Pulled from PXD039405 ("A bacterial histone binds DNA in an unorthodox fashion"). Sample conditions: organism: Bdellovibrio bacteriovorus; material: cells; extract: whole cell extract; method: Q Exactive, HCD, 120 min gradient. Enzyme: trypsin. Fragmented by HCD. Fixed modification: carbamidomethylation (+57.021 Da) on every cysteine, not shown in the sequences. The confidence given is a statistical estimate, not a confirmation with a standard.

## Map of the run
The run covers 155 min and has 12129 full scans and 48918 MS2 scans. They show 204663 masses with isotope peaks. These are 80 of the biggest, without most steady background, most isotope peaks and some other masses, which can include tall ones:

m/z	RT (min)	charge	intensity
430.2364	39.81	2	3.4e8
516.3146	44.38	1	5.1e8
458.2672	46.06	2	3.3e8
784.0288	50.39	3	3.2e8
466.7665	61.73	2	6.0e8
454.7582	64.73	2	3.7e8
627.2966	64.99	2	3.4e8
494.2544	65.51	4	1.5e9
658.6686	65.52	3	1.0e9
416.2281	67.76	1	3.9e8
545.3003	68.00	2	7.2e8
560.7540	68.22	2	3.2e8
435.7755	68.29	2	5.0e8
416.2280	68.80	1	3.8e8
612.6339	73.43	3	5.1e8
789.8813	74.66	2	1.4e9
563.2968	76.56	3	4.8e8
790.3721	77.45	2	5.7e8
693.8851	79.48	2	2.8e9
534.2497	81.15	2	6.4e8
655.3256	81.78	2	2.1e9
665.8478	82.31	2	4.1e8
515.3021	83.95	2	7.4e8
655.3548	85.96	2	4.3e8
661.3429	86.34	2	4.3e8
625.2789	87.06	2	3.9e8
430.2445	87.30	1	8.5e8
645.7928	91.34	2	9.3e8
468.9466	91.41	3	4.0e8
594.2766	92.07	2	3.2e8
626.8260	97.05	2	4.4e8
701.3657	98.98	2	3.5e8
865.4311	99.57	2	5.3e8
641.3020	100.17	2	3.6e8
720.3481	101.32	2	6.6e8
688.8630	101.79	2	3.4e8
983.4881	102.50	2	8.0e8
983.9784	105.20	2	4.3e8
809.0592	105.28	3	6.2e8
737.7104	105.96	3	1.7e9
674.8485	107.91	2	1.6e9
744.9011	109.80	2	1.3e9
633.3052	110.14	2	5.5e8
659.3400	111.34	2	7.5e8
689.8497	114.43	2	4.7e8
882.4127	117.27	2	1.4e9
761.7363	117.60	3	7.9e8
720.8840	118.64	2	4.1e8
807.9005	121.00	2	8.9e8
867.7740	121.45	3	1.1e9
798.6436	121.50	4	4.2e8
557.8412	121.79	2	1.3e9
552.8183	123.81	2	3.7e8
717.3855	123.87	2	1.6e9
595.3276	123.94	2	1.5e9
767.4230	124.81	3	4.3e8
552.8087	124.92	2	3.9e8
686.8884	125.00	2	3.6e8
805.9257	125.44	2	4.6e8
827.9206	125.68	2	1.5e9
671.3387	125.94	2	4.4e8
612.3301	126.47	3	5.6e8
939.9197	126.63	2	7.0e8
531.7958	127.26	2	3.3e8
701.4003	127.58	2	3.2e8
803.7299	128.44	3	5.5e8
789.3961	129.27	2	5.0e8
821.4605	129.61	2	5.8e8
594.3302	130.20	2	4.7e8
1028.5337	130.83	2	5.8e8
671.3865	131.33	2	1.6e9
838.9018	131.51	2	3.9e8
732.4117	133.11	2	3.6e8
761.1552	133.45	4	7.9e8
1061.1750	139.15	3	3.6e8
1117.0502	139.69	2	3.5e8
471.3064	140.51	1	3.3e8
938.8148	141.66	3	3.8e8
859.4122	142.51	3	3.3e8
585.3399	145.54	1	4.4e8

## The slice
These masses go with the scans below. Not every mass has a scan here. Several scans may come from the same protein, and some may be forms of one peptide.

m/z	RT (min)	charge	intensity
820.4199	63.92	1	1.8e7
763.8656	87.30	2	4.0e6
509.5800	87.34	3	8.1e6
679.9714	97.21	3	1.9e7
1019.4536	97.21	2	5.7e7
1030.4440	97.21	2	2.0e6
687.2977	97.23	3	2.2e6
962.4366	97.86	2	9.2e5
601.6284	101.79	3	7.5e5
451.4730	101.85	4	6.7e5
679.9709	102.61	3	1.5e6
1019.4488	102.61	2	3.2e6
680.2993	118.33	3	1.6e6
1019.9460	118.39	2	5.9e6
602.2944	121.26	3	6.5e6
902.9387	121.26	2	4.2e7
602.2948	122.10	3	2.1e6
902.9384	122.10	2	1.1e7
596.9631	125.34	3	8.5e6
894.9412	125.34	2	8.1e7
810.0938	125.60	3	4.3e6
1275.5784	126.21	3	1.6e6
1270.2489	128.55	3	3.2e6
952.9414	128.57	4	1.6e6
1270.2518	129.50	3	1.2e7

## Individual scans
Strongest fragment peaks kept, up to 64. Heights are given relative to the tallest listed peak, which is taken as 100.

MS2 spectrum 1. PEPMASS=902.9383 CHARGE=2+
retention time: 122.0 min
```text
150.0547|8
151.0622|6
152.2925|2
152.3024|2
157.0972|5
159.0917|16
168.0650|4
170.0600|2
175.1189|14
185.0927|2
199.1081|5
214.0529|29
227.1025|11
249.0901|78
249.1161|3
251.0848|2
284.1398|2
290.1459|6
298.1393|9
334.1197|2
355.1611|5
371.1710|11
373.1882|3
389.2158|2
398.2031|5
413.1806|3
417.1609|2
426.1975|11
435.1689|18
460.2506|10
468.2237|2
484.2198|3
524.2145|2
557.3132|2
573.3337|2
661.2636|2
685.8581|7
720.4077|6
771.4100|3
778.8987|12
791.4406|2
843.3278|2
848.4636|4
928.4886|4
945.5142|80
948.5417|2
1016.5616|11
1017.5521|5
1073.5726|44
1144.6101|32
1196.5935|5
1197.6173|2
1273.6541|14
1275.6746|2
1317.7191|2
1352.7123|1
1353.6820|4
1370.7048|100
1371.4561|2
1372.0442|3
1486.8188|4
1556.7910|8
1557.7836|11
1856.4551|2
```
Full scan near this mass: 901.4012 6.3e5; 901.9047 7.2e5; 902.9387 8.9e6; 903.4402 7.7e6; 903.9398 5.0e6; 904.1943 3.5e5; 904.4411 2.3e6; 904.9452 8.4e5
Ion assignments:
| m/z | ion |
|---|---|
| 159.09 | imm W |
| 175.12 | y_1 |
| 185.09 | b_2-64 |
| 199.11 | internal-PE-28 |
| 227.10 | internal-PE |
| 249.09 | b_2 |
| 284.14 | internal-WP |
| 290.15 | y_2 |
| 298.14 | internal-PEA |
| 334.12 | internal-M(ox)W |
| 355.16 | internal-PEAG |
| 371.17 | b_3-64 |
| 373.19 | internal-PGAF |
| 389.22 | y_3 |
| 413.18 | internal-WPE |
| 417.16 | b_3-18 |
| 426.20 | internal-PEAGA |
| 435.17 | b_3 |
| 460.25 | y_4 |
| 468.22 | b_4-64 |
| 484.22 | internal-WPEA |
| 573.33 | y_5 |
| 661.26 | b_5 |
| 685.86 | y_14^2 |
| 720.41 | y_6 |
| 778.90 | y_15^2 |
| 791.44 | y_7 |
| 848.46 | y_8 |
| 928.49 | y_9-17 |
| 945.51 | y_9 |
| 1016.56 | y_10 |
| 1073.57 | y_11 |
| 1144.61 | y_12 |
| 1273.65 | y_13 |
| 1353.68 | y_14-17 |
| 1370.70 | y_14 |
| 1556.79 | y_15 |
| 1557.78 | y_15 M+1 |
Proposed peptide: TM(ox)WPEAGAPGAFIAVDR
Probability: 0.99

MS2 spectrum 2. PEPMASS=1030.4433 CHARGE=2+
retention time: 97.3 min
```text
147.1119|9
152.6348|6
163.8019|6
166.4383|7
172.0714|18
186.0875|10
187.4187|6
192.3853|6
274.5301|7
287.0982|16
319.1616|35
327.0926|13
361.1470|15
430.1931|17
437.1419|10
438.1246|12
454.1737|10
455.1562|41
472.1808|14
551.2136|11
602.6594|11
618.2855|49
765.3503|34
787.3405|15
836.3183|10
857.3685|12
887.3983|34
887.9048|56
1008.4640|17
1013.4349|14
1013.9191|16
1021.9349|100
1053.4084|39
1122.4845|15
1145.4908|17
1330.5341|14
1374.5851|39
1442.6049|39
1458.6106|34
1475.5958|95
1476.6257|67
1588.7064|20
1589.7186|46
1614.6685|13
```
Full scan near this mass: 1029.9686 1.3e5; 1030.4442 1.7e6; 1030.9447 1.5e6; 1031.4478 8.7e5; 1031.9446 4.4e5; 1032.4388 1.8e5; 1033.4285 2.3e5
Ion assignments:
| m/z | ion |
|---|---|
| 147.11 | y_1 |
| 172.07 | b_2 |
| 186.09 | internal-GQ |
| 287.10 | b_3 |
| 319.16 | y_3 |
| 327.09 | b_4-17 |
| 430.19 | y_4-17 |
| 454.17 | b_5-18 |
| 455.16 | b_5-17 |
| 472.18 | b_5 |
| 618.29 | y_6 |
| 765.35 | y_7 |
| 887.40 | y_16^2 |
| 887.90 | y_16^2 M+1 |
| 1021.93 | prec-17^2 |
| 1053.41 | b_10 |
| 1374.59 | y_12 |
| 1442.60 | b_13 |
| 1458.61 | y_13-17 |
| 1588.71 | y_14 |
Proposed peptide: NGDGQITTEDELFGNQGDK and a sodium ion in place of a proton (+21.982 Da), position not fixed by the fragments
Probability: 0.90

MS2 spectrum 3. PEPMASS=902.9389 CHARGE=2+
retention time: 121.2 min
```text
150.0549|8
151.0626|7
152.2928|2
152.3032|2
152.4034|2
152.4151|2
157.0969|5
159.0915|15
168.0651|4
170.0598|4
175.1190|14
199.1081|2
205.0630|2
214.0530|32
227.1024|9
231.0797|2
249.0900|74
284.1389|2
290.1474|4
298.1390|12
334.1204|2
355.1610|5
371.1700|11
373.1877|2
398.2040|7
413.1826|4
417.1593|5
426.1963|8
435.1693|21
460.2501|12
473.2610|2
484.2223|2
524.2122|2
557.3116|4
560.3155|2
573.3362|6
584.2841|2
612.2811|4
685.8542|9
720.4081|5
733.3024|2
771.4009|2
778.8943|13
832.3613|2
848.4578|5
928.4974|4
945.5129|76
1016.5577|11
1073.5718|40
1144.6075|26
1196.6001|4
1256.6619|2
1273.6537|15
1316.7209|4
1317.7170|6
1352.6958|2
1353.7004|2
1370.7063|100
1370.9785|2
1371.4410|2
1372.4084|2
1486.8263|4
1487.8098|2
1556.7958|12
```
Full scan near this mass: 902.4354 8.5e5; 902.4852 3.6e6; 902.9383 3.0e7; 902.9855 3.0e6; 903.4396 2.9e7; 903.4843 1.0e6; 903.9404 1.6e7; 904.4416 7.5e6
The same precursor as scan 1. Shared peaks include that scan's y_10, y_11, y_12, y_13, y_14, y_14^2, y_15 and y_15^2.
Ion assignments:
| m/z | ion |
|---|---|
| 159.09 | imm W |
| 175.12 | y_1 |
| 199.11 | internal-PE-28 |
| 227.10 | internal-PE |
| 231.08 | b_2-18 |
| 249.09 | b_2 |
| 284.14 | internal-WP |
| 290.15 | y_2 |
| 298.14 | internal-PEA |
| 334.12 | internal-M(ox)W |
| 355.16 | internal-PEAG |
| 371.17 | b_3-64 |
| 373.19 | internal-PGAF |
| 413.18 | internal-WPE |
| 417.16 | b_3-18 |
| 426.20 | internal-PEAGA |
| 435.17 | b_3 |
| 460.25 | y_4 |
| 473.26 | y_9^2 |
| 484.22 | internal-WPEA |
| 557.31 | internal-PGAFIA |
| 573.34 | y_5 |
| 685.85 | y_14^2 |
| 720.41 | y_6 |
| 778.89 | y_15^2 |
| 848.46 | y_8 |
| 928.50 | y_9-17 |
| 945.51 | y_9 |
| 1016.56 | y_10 |
| 1073.57 | y_11 |
| 1144.61 | y_12 |
| 1273.65 | y_13 |
| 1352.70 | y_14-18 |
| 1353.70 | y_14-18 M+1 |
| 1370.71 | y_14 |
| 1556.80 | y_15 |
Proposed peptide: TM(ox)WPEAGAPGAFIAVDR
Probability: 0.99

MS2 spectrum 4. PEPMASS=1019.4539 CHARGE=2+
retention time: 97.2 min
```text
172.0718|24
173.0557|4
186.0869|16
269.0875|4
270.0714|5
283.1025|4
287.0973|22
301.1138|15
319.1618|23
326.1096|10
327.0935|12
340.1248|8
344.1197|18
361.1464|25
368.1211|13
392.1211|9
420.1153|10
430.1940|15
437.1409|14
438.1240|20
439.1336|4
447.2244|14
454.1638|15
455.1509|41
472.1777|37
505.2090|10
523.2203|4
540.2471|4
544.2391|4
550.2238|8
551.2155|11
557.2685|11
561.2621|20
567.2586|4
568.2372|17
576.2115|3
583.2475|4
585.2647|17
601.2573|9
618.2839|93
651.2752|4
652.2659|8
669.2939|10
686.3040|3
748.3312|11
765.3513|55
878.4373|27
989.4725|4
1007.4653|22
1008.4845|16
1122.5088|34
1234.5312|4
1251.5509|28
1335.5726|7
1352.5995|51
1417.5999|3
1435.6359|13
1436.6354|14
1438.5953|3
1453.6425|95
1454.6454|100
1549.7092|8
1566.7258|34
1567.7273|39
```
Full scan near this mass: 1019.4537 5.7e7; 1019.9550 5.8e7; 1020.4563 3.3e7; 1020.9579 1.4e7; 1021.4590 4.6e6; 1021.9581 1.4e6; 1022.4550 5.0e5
Against scan 2, the neutral mass is about 21.98 Da lighter. Shared peaks include that scan's b_2, b_3, b_5, y_3, y_6 and y_7. Shifted by that mass: that scan's y_12 to 1352.60, y_14 to 1566.73.
Ion assignments:
| m/z | ion |
|---|---|
| 172.07 | b_2 |
| 173.06 | internal-GD |
| 186.09 | internal-GQ |
| 269.09 | b_3-18 |
| 270.07 | b_3-17 |
| 287.10 | b_3 |
| 301.11 | internal-DGQ |
| 319.16 | y_3 |
| 326.11 | b_4-18 |
| 327.09 | b_4-17 |
| 344.12 | b_4 |
| 430.19 | y_4-17 |
| 447.22 | y_4 |
| 454.16 | b_5-18 |
| 455.15 | b_5-17 |
| 472.18 | b_5 |
| 544.24 | y_5-17 |
| 557.27 | a_6 |
| 561.26 | y_5 |
| 567.26 | b_6-18 |
| 568.24 | b_6-17 |
| 585.26 | b_6 |
| 601.26 | y_6-17 |
| 618.28 | y_6 |
| 686.30 | b_7 |
| 748.33 | y_7-17 |
| 765.35 | y_7 |
| 878.44 | y_8 |
| 989.47 | y_9-18 |
| 1007.47 | y_9 |
| 1122.51 | y_10 |
| 1234.53 | y_11-17 |
| 1251.55 | y_11 |
| 1335.57 | y_12-17 |
| 1352.60 | y_12 |
| 1435.64 | y_13-18 |
| 1436.64 | y_13-17 |
| 1453.64 | y_13 |
| 1454.65 | y_13 M+1 |
| 1549.71 | y_14-17 |
| 1566.73 | y_14 |
| 1567.73 | y_14 M+1 |
Proposed peptide: NGDGQITTEDELFGNQGDK
Probability: 0.99

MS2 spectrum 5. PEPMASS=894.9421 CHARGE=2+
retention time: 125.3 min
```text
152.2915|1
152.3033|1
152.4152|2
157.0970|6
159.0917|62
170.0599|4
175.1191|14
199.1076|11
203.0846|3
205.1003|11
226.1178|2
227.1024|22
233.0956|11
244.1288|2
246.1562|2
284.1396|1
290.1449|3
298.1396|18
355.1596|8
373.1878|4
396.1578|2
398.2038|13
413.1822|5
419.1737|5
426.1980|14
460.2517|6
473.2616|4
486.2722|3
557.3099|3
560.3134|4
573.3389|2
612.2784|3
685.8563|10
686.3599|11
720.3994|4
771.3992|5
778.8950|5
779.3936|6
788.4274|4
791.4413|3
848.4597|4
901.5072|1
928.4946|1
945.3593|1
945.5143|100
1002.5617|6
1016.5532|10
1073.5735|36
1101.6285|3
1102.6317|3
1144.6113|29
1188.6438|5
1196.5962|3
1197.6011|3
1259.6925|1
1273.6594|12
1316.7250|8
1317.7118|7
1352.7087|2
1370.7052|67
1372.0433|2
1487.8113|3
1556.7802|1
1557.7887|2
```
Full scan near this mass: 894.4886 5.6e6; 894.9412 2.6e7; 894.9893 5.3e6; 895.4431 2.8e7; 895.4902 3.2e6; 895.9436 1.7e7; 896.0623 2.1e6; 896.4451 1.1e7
Compared with scan 1, this peptide measures about 15.99 Da lighter. Recurring here: that scan's y_10, y_11, y_12, y_13, y_14, y_14^2, y_15 and y_15^2. Moved by the same mass: that scan's b_2 to 233.10, b_3 to 419.17.
Ion assignments:
| m/z | ion |
|---|---|
| 159.09 | imm W |
| 175.12 | y_1 |
| 199.11 | internal-PE-28 |
| 205.10 | a_2 |
| 226.12 | internal-GAP |
| 227.10 | internal-PE |
| 233.10 | b_2 |
| 284.14 | internal-WP |
| 290.14 | y_2 |
| 298.14 | internal-PEA |
| 355.16 | internal-PEAG |
| 373.19 | internal-PGAF |
| 413.18 | internal-WPE |
| 419.17 | b_3 |
| 426.20 | internal-PEAGA |
| 460.25 | y_4 |
| 473.26 | y_9^2 |
| 486.27 | internal-PGAFI |
| 557.31 | internal-PGAFIA |
| 573.34 | y_5 |
| 685.86 | y_14^2 |
| 686.36 | y_14^2 M+1 |
| 720.40 | y_6 |
| 778.90 | y_15^2 |
| 779.39 | y_15^2 M+1 |
| 791.44 | y_7 |
| 848.46 | y_8 |
| 928.49 | y_9-17 |
| 945.51 | y_9 |
| 1016.55 | y_10 |
| 1073.57 | y_11 |
| 1144.61 | y_12 |
| 1273.66 | y_13 |
| 1370.71 | y_14 |
| 1556.78 | y_15 |
| 1557.79 | y_15 M+1 |
Proposed peptide: TMWPEAGAPGAFIAVDR
Probability: 0.99
Probable co-eluting peptide: MAVGLGASVTILDVNTAR, charge 2, m/z 894.49; its peaks: b_2 203.08, y_2 246.16, y_5 560.31, y_7 788.43, y_8 901.51, y_9 1002.56, y_10 1101.63, y_12 1259.69, y_13 1316.73

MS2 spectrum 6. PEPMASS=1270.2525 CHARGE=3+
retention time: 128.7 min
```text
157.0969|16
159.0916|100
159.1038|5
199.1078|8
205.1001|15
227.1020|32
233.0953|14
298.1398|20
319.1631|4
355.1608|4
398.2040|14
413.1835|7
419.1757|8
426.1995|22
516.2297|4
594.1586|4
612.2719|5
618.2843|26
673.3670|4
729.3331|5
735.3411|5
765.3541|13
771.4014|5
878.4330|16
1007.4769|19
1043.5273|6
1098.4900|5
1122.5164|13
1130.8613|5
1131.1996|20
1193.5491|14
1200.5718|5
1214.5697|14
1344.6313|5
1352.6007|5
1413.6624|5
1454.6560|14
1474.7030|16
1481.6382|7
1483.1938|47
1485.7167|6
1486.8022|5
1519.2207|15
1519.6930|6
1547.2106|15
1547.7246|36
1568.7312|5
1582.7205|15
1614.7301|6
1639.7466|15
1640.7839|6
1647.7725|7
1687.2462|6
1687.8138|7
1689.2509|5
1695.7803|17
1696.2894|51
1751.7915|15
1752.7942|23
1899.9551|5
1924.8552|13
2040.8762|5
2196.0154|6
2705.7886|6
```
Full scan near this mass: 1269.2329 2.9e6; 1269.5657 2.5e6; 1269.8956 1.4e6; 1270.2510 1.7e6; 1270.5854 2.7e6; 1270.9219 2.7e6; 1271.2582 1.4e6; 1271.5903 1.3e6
Against scan 4, the neutral mass is about 1770.84 Da heavier. The peaks in common include that scan's y_3, y_6, y_7, y_8, y_9, y_10 and y_12.
Ion assignments:
| m/z | ion |
|---|---|
| 159.09 | imm W |
| 199.11 | internal-PE-28 |
| 205.10 | a_2 |
| 227.10 | internal-PE |
| 233.10 | b_2 |
| 298.14 | internal-PEA |
| 319.16 | y_3 |
| 355.16 | internal-PEAG |
| 413.18 | internal-WPE |
| 419.18 | b_3 |
| 426.20 | internal-PEAGA |
| 516.23 | b_4 |
| 618.28 | y_6 |
| 765.35 | y_7 |
| 878.43 | y_8 |
| 1007.48 | y_9 |
| 1122.52 | y_10 |
| 1130.86 | y_33^3 |
| 1352.60 | y_12 |
| 1474.70 | y_28-17^2 |
| 1483.19 | y_28^2 |
| 1547.21 | y_30^2 |
| 1547.72 | y_30^2 M+1 |
| 1582.72 | y_31^2 |
| 1614.73 | b_16 |
| 1687.25 | y_33-17^2 |
| 1695.78 | y_33^2 |
| 1696.29 | y_33^2 M+1 |
| 1751.79 | y_16 |
| 1752.79 | y_16 M+1 |
| 2040.88 | b_20-17 |
Proposed peptide: TMWPEAGAPGAFIAVDRN(deam)GDGQITTEDELFGNQGDK
Probability: 0.85
Close rivals: something else (0.15)

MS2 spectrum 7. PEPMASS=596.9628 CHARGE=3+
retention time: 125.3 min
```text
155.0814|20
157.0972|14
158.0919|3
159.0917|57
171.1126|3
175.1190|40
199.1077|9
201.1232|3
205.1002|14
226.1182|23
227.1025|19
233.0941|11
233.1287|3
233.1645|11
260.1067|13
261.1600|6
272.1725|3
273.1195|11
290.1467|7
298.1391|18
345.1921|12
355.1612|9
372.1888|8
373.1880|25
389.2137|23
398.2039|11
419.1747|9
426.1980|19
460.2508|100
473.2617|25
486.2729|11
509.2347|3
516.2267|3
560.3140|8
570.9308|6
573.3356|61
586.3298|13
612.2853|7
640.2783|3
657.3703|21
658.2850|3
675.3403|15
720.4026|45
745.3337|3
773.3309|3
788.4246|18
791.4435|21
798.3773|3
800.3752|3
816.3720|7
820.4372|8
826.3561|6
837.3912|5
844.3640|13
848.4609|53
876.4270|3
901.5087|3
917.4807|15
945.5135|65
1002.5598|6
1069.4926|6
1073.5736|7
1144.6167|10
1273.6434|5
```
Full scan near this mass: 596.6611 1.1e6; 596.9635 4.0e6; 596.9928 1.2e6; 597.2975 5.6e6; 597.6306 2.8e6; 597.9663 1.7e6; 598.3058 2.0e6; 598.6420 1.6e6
Same neutral mass as scan 5, in a different charge state and at about the same time. Recurring here: that scan's y_6, y_7, y_8, y_9, y_9^2, y_11, y_12 and y_13.
Ion assignments:
| m/z | ion |
|---|---|
| 155.08 | internal-PG |
| 158.09 | y_1-17 |
| 159.09 | imm W |
| 171.11 | internal-AV |
| 175.12 | y_1 |
| 199.11 | internal-PE-28 |
| 205.10 | a_2 |
| 226.12 | internal-GAP |
| 227.10 | internal-PE |
| 233.09 | b_2 |
| 233.16 | internal-FI-28 |
| 261.16 | internal-FI |
| 273.12 | y_2-17 |
| 290.15 | y_2 |
| 298.14 | internal-PEA |
| 355.16 | internal-PEAG |
| 372.19 | y_3-17 |
| 373.19 | internal-PGAF |
| 389.21 | y_3 |
| 419.17 | b_3 |
| 426.20 | internal-PEAGA |
| 460.25 | y_4 |
| 473.26 | y_9^2 |
| 486.27 | internal-PGAFI |
| 516.23 | b_4 |
| 573.34 | y_5 |
| 720.40 | y_6 |
| 745.33 | a_7 |
| 773.33 | b_7 |
| 791.44 | y_7 |
| 816.37 | a_8 |
| 826.36 | b_8-18 |
| 844.36 | b_8 |
| 848.46 | y_8 |
| 945.51 | y_9 |
| 1073.57 | y_11 |
| 1144.62 | y_12 |
| 1273.64 | y_13 |
Proposed peptide: TMWPEAGAPGAFIAVDR
Probability: 0.99

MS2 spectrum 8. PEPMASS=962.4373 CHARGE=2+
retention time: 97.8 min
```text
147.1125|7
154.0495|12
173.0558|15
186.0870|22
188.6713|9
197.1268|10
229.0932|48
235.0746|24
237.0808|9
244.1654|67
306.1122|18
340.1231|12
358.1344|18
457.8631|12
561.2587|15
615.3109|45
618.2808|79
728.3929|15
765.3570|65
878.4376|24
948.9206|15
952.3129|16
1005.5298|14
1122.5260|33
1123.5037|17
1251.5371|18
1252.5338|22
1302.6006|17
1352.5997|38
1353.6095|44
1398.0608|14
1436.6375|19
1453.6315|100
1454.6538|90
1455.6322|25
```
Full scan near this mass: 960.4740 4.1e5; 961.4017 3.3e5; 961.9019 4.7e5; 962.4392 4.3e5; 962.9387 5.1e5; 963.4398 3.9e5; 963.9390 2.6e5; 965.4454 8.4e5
Against scan 4, this peptide measures about 114.03 Da lighter. The peaks in common include that scan's y_5, y_6, y_7, y_8, y_10, y_11, y_12 and y_13.
Ion assignments:
| m/z | ion |
|---|---|
| 147.11 | y_1 |
| 173.06 | b_2 |
| 186.09 | internal-GQ |
| 340.12 | b_4-18 |
| 358.13 | b_4 |
| 561.26 | y_5 |
| 618.28 | y_6 |
| 765.36 | y_7 |
| 878.44 | y_8 |
| 1122.53 | y_10 |
| 1251.54 | y_11 |
| 1252.53 | y_11 M+1 |
| 1352.60 | y_12 |
| 1353.61 | y_12 M+1 |
| 1436.64 | y_13-17 |
| 1453.63 | y_13 |
Proposed peptide: GDGQITTEDELFGNQGDK
Probability: 0.90

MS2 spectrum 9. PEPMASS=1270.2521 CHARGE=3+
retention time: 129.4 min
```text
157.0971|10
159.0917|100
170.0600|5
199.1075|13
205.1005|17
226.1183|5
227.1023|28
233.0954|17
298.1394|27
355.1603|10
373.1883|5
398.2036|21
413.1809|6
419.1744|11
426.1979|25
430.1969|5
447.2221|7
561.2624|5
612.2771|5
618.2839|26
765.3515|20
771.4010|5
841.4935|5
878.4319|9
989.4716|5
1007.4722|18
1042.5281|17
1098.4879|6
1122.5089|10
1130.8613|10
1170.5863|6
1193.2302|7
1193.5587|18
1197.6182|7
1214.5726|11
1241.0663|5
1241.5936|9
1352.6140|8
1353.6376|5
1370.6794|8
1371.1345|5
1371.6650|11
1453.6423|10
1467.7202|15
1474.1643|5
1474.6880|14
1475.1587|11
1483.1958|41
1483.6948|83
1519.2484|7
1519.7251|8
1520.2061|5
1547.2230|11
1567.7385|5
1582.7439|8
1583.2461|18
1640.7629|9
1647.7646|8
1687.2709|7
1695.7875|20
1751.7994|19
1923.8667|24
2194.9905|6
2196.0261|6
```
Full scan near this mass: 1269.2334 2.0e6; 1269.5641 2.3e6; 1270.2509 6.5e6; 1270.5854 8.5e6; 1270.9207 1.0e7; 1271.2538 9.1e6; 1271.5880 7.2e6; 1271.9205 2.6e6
Same precursor as scan 6. Shared peaks include that scan's y_9, y_10, y_16, y_28^2, y_30^2, y_31^2, y_33^2 and y_33^3.
Ion assignments:
| m/z | ion |
|---|---|
| 159.09 | imm W |
| 199.11 | internal-PE-28 |
| 205.10 | a_2 |
| 226.12 | internal-GAP |
| 227.10 | internal-PE |
| 233.10 | b_2 |
| 298.14 | internal-PEA |
| 355.16 | internal-PEAG |
| 373.19 | internal-PGAF |
| 413.18 | internal-WPE |
| 419.17 | b_3 |
| 426.20 | internal-PEAGA |
| 430.20 | y_4-17 |
| 447.22 | y_4 |
| 561.26 | y_5 |
| 618.28 | y_6 |
| 765.35 | y_7 |
| 878.43 | y_8 |
| 989.47 | y_9-18 |
| 1007.47 | y_9 |
| 1122.51 | y_10 |
| 1130.86 | y_33^3 |
| 1453.64 | y_13 |
| 1474.69 | y_28-17^2 |
| 1483.20 | y_28^2 |
| 1483.69 | y_28^2 M+1 |
| 1547.22 | y_30^2 |
| 1582.74 | y_31^2 |
| 1583.25 | y_31^2 M+1 |
| 1687.27 | y_33-17^2 |
| 1695.79 | y_33^2 |
| 1751.80 | y_16 |
| 1923.87 | y_18 |
| 2194.99 | y_20 |
Proposed peptide: TMWPEAGAPGAFIAVDRN(deam)GDGQITTEDELFGNQGDK
Probability: 0.80
Close rivals: something else (0.20)

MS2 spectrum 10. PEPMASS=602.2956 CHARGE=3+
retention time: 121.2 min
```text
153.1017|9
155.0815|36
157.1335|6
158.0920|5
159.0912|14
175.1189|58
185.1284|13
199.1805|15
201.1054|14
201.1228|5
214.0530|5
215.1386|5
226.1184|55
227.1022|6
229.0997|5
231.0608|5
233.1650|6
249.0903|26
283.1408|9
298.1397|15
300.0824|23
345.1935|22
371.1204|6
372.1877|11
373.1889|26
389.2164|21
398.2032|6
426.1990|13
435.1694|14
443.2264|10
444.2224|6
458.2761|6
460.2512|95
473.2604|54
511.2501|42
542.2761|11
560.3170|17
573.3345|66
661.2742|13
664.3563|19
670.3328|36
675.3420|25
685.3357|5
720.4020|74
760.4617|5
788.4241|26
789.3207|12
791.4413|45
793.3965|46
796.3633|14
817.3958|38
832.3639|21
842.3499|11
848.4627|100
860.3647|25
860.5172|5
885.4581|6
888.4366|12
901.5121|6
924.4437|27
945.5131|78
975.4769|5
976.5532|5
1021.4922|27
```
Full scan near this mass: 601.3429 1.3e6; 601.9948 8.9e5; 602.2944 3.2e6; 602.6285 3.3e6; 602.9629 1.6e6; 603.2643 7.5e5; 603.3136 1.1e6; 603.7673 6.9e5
Same neutral mass as scan 3, in a different charge state and at about the same time. Recurring here: scan 3's b_3, y_1, y_4, y_5, y_6, y_8, y_9 and y_9^2.
Ion assignments:
| m/z | ion |
|---|---|
| 155.08 | internal-PG |
| 157.13 | internal-IA-28 |
| 158.09 | y_1-17 |
| 159.09 | imm W |
| 175.12 | y_1 |
| 185.13 | internal-IA |
| 226.12 | internal-GAP |
| 227.10 | internal-PE |
| 249.09 | b_2 |
| 283.14 | internal-GAPG |
| 298.14 | internal-PEA |
| 372.19 | y_3-17 |
| 373.19 | internal-PGAF |
| 389.22 | y_3 |
| 426.20 | internal-PEAGA |
| 435.17 | b_3 |
| 443.23 | y_4-17 |
| 460.25 | y_4 |
| 473.26 | y_9^2 |
| 573.33 | y_5 |
| 720.40 | y_6 |
| 789.32 | b_7 |
| 791.44 | y_7 |
| 796.36 | b_8-64 |
| 832.36 | a_8 |
| 842.35 | b_8-18 |
| 848.46 | y_8 |
| 860.36 | b_8 |
| 945.51 | y_9 |
Proposed peptide: TM(ox)WPEAGAPGAFIAVDR
Probability: 0.99

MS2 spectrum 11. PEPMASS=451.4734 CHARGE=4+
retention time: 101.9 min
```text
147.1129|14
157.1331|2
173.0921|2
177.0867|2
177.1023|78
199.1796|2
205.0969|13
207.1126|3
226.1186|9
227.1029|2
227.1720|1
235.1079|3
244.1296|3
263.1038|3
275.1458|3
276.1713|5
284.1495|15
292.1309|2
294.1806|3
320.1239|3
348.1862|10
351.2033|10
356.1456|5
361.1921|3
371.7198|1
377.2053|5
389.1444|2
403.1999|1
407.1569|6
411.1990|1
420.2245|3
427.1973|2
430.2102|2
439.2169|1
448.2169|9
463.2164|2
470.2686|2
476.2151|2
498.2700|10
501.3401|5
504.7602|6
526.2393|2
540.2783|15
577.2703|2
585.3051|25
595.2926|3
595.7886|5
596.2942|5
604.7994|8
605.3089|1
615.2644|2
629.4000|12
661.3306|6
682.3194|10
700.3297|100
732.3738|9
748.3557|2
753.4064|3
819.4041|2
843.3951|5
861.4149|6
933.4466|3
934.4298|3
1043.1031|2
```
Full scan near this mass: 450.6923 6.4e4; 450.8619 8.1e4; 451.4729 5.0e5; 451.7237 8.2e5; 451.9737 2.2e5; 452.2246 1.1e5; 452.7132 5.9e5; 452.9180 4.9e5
Ion assignments:
| m/z | ion |
|---|---|
| 147.11 | y_1 |
| 244.13 | y_2-17 |
| 276.17 | b_2 |
| 348.19 | y_3 |
| 420.22 | a_4 |
| 430.21 | b_4-18 |
| 439.22 | y_7-18^2 |
| 448.22 | b_4 |
| 463.22 | y_4 |
| 504.76 | y_8^2 |
| 540.28 | y_9^2 |
| 595.29 | b_5 |
| 595.79 | y_10-18^2 |
| 596.29 | y_10-18^2 M+1 |
| 604.80 | y_10^2 |
| 819.40 | y_14-18^2 |
Proposed peptide: FKN(deam)GFEALREFDSNK
Probability: 0.90

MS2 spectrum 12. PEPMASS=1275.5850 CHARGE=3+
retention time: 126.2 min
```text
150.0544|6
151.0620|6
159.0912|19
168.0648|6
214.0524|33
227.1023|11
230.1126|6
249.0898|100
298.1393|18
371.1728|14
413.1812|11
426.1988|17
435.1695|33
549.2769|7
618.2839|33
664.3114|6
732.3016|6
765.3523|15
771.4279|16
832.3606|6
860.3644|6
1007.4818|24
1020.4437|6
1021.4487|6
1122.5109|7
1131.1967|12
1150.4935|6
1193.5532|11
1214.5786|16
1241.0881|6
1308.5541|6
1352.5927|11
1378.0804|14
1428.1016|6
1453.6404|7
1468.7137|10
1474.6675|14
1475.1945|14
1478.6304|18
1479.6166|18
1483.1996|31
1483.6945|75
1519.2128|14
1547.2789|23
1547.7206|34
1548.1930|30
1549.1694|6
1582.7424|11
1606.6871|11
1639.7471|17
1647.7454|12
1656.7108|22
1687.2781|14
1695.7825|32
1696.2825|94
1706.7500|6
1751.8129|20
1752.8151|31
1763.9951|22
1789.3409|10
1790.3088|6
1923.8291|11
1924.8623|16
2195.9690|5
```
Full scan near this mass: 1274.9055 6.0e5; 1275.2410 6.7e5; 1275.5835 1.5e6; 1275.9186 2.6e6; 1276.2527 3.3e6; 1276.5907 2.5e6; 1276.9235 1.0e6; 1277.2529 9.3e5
Compared with scan 6, the neutral mass is about 16.00 Da heavier. The peaks in common include that scan's y_7, y_9, y_10, y_12, y_16, y_28^2, y_31^2 and y_33^2. Shifted by that mass: scan 6's b_2 to 249.09, b_3 to 435.17.
Ion assignments:
| m/z | ion |
|---|---|
| 159.09 | imm W |
| 249.09 | b_2 |
| 298.14 | internal-PEA |
| 371.17 | b_3-64 |
| 413.18 | internal-WPE |
| 426.20 | internal-PEAGA |
| 435.17 | b_3 |
| 618.28 | y_6 |
| 732.30 | b_6 |
| 765.35 | y_7 |
| 832.36 | a_8 |
| 860.36 | b_8 |
| 1007.48 | y_9 |
| 1122.51 | y_10 |
| 1352.59 | y_12 |
| 1453.64 | y_13 |
| 1474.67 | y_28-17^2 |
| 1483.20 | y_28^2 |
| 1483.69 | y_28^2 M+1 |
| 1582.74 | y_31^2 |
| 1687.28 | y_33-17^2 |
| 1695.78 | y_33^2 |
| 1696.28 | y_33^2 M+1 |
| 1751.81 | y_16 |
| 1752.82 | y_16 M+1 |
| 1923.83 | y_18 |
Proposed peptide: TM(ox)WPEAGAPGAFIAVDRN(deam)GDGQITTEDELFGNQGDK
Probability: 0.90

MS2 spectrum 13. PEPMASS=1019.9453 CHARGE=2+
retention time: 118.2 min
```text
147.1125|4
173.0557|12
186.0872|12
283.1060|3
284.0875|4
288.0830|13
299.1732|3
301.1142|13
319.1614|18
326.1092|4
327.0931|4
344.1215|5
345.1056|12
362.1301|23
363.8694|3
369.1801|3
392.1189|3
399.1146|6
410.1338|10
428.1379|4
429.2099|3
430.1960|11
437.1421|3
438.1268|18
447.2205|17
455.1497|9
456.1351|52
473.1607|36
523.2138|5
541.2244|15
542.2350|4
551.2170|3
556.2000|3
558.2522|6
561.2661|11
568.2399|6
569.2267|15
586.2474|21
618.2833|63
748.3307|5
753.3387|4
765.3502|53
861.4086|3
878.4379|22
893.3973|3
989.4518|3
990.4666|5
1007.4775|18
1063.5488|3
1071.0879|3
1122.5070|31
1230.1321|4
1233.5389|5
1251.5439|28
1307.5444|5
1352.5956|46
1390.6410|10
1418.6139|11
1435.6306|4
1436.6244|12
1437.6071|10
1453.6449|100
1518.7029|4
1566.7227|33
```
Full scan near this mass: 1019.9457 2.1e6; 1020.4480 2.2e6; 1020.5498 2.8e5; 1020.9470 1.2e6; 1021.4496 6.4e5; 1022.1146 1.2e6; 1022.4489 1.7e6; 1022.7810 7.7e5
Relative to scan 4, this peptide measures about 0.98 Da heavier. Recurring here: scan 4's y_7, y_8, y_9, y_10, y_11, y_12, y_13 and y_14. Moved by the same mass: that scan's b_2 to 173.06, b_3 to 288.08, b_4 to 345.11, b_5 to 473.16, b_6 to 586.25.
Ion assignments:
| m/z | ion |
|---|---|
| 147.11 | y_1 |
| 173.06 | b_2 |
| 186.09 | internal-GQ |
| 288.08 | b_3 |
| 299.17 | internal-GQI |
| 301.11 | internal-DGQ |
| 319.16 | y_3 |
| 327.09 | b_4-18 |
| 345.11 | b_4 |
| 429.21 | y_4-18 |
| 430.20 | y_4-17 |
| 447.22 | y_4 |
| 455.15 | b_5-18 |
| 456.14 | b_5-17 |
| 473.16 | b_5 |
| 558.25 | a_6 |
| 561.27 | y_5 |
| 568.24 | b_6-18 |
| 569.23 | b_6-17 |
| 586.25 | b_6 |
| 618.28 | y_6 |
| 748.33 | y_7-17 |
| 765.35 | y_7 |
| 861.41 | y_8-17 |
| 878.44 | y_8 |
| 1007.48 | y_9 |
| 1122.51 | y_10 |
| 1233.54 | y_11-18 |
| 1251.54 | y_11 |
| 1352.60 | y_12 |
| 1435.63 | y_13-18 |
| 1436.62 | y_13-17 |
| 1453.64 | y_13 |
| 1566.72 | y_14 |
Proposed peptide: N(deam)GDGQITTEDELFGNQGDK
Probability: 0.98

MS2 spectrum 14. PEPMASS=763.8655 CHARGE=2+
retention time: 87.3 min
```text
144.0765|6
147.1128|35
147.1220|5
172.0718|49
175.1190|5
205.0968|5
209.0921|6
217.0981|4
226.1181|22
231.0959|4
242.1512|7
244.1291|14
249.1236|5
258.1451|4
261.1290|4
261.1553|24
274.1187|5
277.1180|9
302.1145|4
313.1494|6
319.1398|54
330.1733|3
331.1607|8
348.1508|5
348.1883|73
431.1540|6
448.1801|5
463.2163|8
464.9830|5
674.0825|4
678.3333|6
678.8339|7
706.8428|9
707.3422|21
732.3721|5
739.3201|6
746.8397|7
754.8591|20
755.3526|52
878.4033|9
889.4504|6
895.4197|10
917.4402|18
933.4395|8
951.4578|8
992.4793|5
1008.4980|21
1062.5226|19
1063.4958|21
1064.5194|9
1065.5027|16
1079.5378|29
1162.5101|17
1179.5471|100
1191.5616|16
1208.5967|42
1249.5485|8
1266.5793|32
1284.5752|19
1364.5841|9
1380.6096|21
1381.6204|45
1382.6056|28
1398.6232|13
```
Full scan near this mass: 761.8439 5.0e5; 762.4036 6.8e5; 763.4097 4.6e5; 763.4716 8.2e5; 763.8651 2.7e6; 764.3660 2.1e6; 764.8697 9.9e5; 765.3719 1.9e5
Against scan 11, this peptide measures about 276.15 Da lighter. Shared peaks include that scan's y_1, y_3 and y_4. Shifted by that mass: scan 11's b_4 to 172.07 (b_2 here), b_5 to 319.14 (b_3 here).
Ion assignments:
| m/z | ion |
|---|---|
| 144.08 | a_2 |
| 147.11 | y_1 |
| 172.07 | b_2 |
| 205.10 | internal-GF |
| 244.13 | y_2-17 |
| 249.12 | internal-FE-28 |
| 261.16 | y_2 |
| 277.12 | internal-FE |
| 302.11 | b_3-17 |
| 319.14 | b_3 |
| 330.17 | y_3-18 |
| 331.16 | y_3-17 |
| 348.19 | y_3 |
| 431.15 | b_4-17 |
| 448.18 | b_4 |
| 463.22 | y_4 |
| 678.33 | y_11^2 |
| 678.83 | y_11^2 M+1 |
| 706.84 | y_12^2 |
| 739.32 | y_6 |
| 754.86 | prec-18^2 |
| 755.35 | prec-17^2 |
| 878.40 | y_7-17 |
| 889.45 | a_8 |
| 895.42 | y_7 |
| 917.44 | b_8 |
| 1008.50 | y_8 |
| 1062.52 | y_9-17 |
| 1064.52 | b_9 |
| 1079.54 | y_9 |
| 1162.51 | b_10-17 |
| 1179.55 | b_10 |
| 1191.56 | y_10-17 |
| 1208.60 | y_10 |
| 1249.55 | b_11-17 |
| 1266.58 | b_11 |
| 1380.61 | b_12 |
Proposed peptide: NGFEALREFDSNK
Probability: 0.99

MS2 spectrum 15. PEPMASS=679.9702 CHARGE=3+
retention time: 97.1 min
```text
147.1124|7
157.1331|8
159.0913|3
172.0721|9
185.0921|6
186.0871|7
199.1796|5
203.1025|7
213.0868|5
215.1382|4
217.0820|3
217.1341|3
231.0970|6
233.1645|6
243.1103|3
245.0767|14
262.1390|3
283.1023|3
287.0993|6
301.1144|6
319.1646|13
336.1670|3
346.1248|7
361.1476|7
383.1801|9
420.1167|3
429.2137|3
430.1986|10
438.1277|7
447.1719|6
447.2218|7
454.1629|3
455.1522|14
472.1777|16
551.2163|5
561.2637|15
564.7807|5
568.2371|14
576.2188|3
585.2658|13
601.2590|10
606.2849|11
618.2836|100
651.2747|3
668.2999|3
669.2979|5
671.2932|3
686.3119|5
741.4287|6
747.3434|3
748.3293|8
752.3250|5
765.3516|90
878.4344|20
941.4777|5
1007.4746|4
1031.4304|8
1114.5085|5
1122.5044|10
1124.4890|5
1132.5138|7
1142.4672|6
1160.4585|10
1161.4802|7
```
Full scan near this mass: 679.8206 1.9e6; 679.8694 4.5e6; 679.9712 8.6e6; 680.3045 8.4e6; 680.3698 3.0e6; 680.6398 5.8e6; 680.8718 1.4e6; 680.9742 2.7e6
Same neutral mass as scan 4, in a different charge state and at about the same time. Shared peaks include that scan's y_3, y_4, y_5, y_6, y_7, y_8, y_9 and y_10.
Ion assignments:
| m/z | ion |
|---|---|
| 147.11 | y_1 |
| 172.07 | b_2 |
| 185.09 | internal-TT-18 |
| 186.09 | internal-GQ |
| 203.10 | internal-TT |
| 213.09 | internal-TE-18 |
| 215.14 | internal-IT |
| 217.08 | internal-ED-28 |
| 231.10 | internal-TE |
| 243.11 | internal-NQ |
| 245.08 | internal-ED |
| 262.14 | y_2 |
| 287.10 | b_3 |
| 301.11 | internal-DGQ |
| 319.16 | y_3 |
| 346.12 | internal-TED |
| 383.18 | y_7^2 |
| 429.21 | y_4-18 |
| 430.20 | y_4-17 |
| 447.17 | internal-TTED |
| 447.22 | y_4 |
| 454.16 | b_5-18 |
| 455.15 | b_5-17 |
| 472.18 | b_5 |
| 561.26 | y_5 |
| 568.24 | b_6-17 |
| 585.27 | b_6 |
| 601.26 | y_6-17 |
| 618.28 | y_6 |
| 668.30 | b_7-18 |
| 686.31 | b_7 |
| 747.34 | y_7-18 |
| 748.33 | y_7-17 |
| 765.35 | y_7 |
| 878.43 | y_8 |
| 1007.47 | y_9 |
| 1031.43 | b_10 |
| 1122.50 | y_10 |
| 1142.47 | b_11-18 |
| 1160.46 | b_11 |
Proposed peptide: NGDGQITTEDELFGNQGDK
Probability: 0.99

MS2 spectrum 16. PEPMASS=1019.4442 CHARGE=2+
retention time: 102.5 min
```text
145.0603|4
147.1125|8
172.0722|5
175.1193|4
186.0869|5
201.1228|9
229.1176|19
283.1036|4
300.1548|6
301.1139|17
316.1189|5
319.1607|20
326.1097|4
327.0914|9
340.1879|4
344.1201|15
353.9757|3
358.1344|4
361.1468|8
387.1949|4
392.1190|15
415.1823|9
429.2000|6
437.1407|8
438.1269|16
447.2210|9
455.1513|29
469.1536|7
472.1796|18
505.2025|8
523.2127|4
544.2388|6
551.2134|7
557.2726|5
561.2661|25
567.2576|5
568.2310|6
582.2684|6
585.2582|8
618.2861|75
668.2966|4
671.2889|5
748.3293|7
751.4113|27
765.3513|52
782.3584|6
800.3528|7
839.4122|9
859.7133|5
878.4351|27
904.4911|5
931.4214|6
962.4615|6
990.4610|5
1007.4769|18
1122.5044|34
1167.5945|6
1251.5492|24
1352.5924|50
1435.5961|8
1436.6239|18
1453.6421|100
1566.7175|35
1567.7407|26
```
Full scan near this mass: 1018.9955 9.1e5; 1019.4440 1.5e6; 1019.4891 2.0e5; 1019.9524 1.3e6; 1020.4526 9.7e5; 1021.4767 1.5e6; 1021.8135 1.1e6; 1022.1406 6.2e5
The same neutral mass as scan 15, at another charge, but 5 min later. Shared peaks include scan 15's y_3, y_4, y_5, y_6, y_7, y_8, y_9 and y_10.
Ion assignments:
| m/z | ion |
|---|---|
| 147.11 | y_1 |
| 172.07 | b_2 |
| 186.09 | internal-GQ |
| 301.11 | internal-DGQ |
| 319.16 | y_3 |
| 326.11 | b_4-18 |
| 327.09 | b_4-17 |
| 344.12 | b_4 |
| 358.13 | internal-GDGQ |
| 447.22 | y_4 |
| 455.15 | b_5-17 |
| 472.18 | b_5 |
| 544.24 | y_5-17 |
| 561.27 | y_5 |
| 567.26 | b_6-18 |
| 568.23 | b_6-17 |
| 585.26 | b_6 |
| 618.29 | y_6 |
| 668.30 | b_7-18 |
| 748.33 | y_7-17 |
| 765.35 | y_7 |
| 878.44 | y_8 |
| 990.46 | y_9-17 |
| 1007.48 | y_9 |
| 1122.50 | y_10 |
| 1251.55 | y_11 |
| 1352.59 | y_12 |
| 1436.62 | y_13-17 |
| 1453.64 | y_13 |
| 1566.72 | y_14 |
Proposed peptide: NGDGQITTEDELFGNQGDK
Probability: 0.90

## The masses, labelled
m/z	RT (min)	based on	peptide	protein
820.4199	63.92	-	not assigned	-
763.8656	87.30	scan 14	NGFEALREFDSNK	EF-hand domain-containing protein (Q6MJP7)
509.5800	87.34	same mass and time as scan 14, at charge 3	NGFEALREFDSNK	EF-hand domain-containing protein (Q6MJP7)
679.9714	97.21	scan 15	NGDGQITTEDELFGNQGDK	EF-hand domain-containing protein (Q6MJP7)
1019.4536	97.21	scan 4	NGDGQITTEDELFGNQGDK	EF-hand domain-containing protein (Q6MJP7)
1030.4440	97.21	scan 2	NGDGQITTEDELFGNQGDK + a sodium ion in place of a proton (+21.982 Da) (site open)	EF-hand domain-containing protein (Q6MJP7)
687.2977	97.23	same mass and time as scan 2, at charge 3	NGDGQITTEDELFGNQGDK, carrying a sodium ion in place of a proton (+21.982 Da) at an undetermined site	EF-hand domain-containing protein (Q6MJP7)
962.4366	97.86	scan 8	GDGQITTEDELFGNQGDK	EF-hand domain-containing protein (Q6MJP7)
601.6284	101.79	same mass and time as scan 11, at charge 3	FKN(deam)GFEALREFDSNK	EF-hand domain-containing protein (Q6MJP7)
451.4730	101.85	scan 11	FKN(deam)GFEALREFDSNK	EF-hand domain-containing protein (Q6MJP7)
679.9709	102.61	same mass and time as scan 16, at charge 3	NGDGQITTEDELFGNQGDK	EF-hand domain-containing protein (Q6MJP7)
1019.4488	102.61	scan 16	NGDGQITTEDELFGNQGDK	EF-hand domain-containing protein (Q6MJP7)
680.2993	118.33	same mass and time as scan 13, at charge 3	N(deam)GDGQITTEDELFGNQGDK	EF-hand domain-containing protein (Q6MJP7)
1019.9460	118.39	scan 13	N(deam)GDGQITTEDELFGNQGDK	EF-hand domain-containing protein (Q6MJP7)
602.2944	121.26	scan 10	TM(ox)WPEAGAPGAFIAVDR	EF-hand domain-containing protein (Q6MJP7)
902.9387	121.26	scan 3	TM(ox)WPEAGAPGAFIAVDR	EF-hand domain-containing protein (Q6MJP7)
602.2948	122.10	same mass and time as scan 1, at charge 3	TM(ox)WPEAGAPGAFIAVDR	EF-hand domain-containing protein (Q6MJP7)
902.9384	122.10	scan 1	TM(ox)WPEAGAPGAFIAVDR	EF-hand domain-containing protein (Q6MJP7)
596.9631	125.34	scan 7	TMWPEAGAPGAFIAVDR	EF-hand domain-containing protein (Q6MJP7)
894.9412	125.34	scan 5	TMWPEAGAPGAFIAVDR	EF-hand domain-containing protein (Q6MJP7)
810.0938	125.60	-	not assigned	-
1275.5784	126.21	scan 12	TM(ox)WPEAGAPGAFIAVDRN(deam)GDGQITTEDELFGNQGDK	EF-hand domain-containing protein (Q6MJP7)
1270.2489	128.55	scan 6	TMWPEAGAPGAFIAVDRN(deam)GDGQITTEDELFGNQGDK	EF-hand domain-containing protein (Q6MJP7)
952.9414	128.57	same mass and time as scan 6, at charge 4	TMWPEAGAPGAFIAVDRN(deam)GDGQITTEDELFGNQGDK	EF-hand domain-containing protein (Q6MJP7)
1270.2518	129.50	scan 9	TMWPEAGAPGAFIAVDRN(deam)GDGQITTEDELFGNQGDK (uncertain)	EF-hand domain-containing protein (Q6MJP7), if the peptide is right

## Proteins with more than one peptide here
- Scans 1, 2, 3, 4, 5, 6, 7, 8, 10, 11, 12, 13, 14, 15 and 16: 6 peptides of EF-hand domain-containing protein (Bd2723, Q6MJP7). These scans cover residues 246-296 of its 384 residues. Scan 9 may belong here too.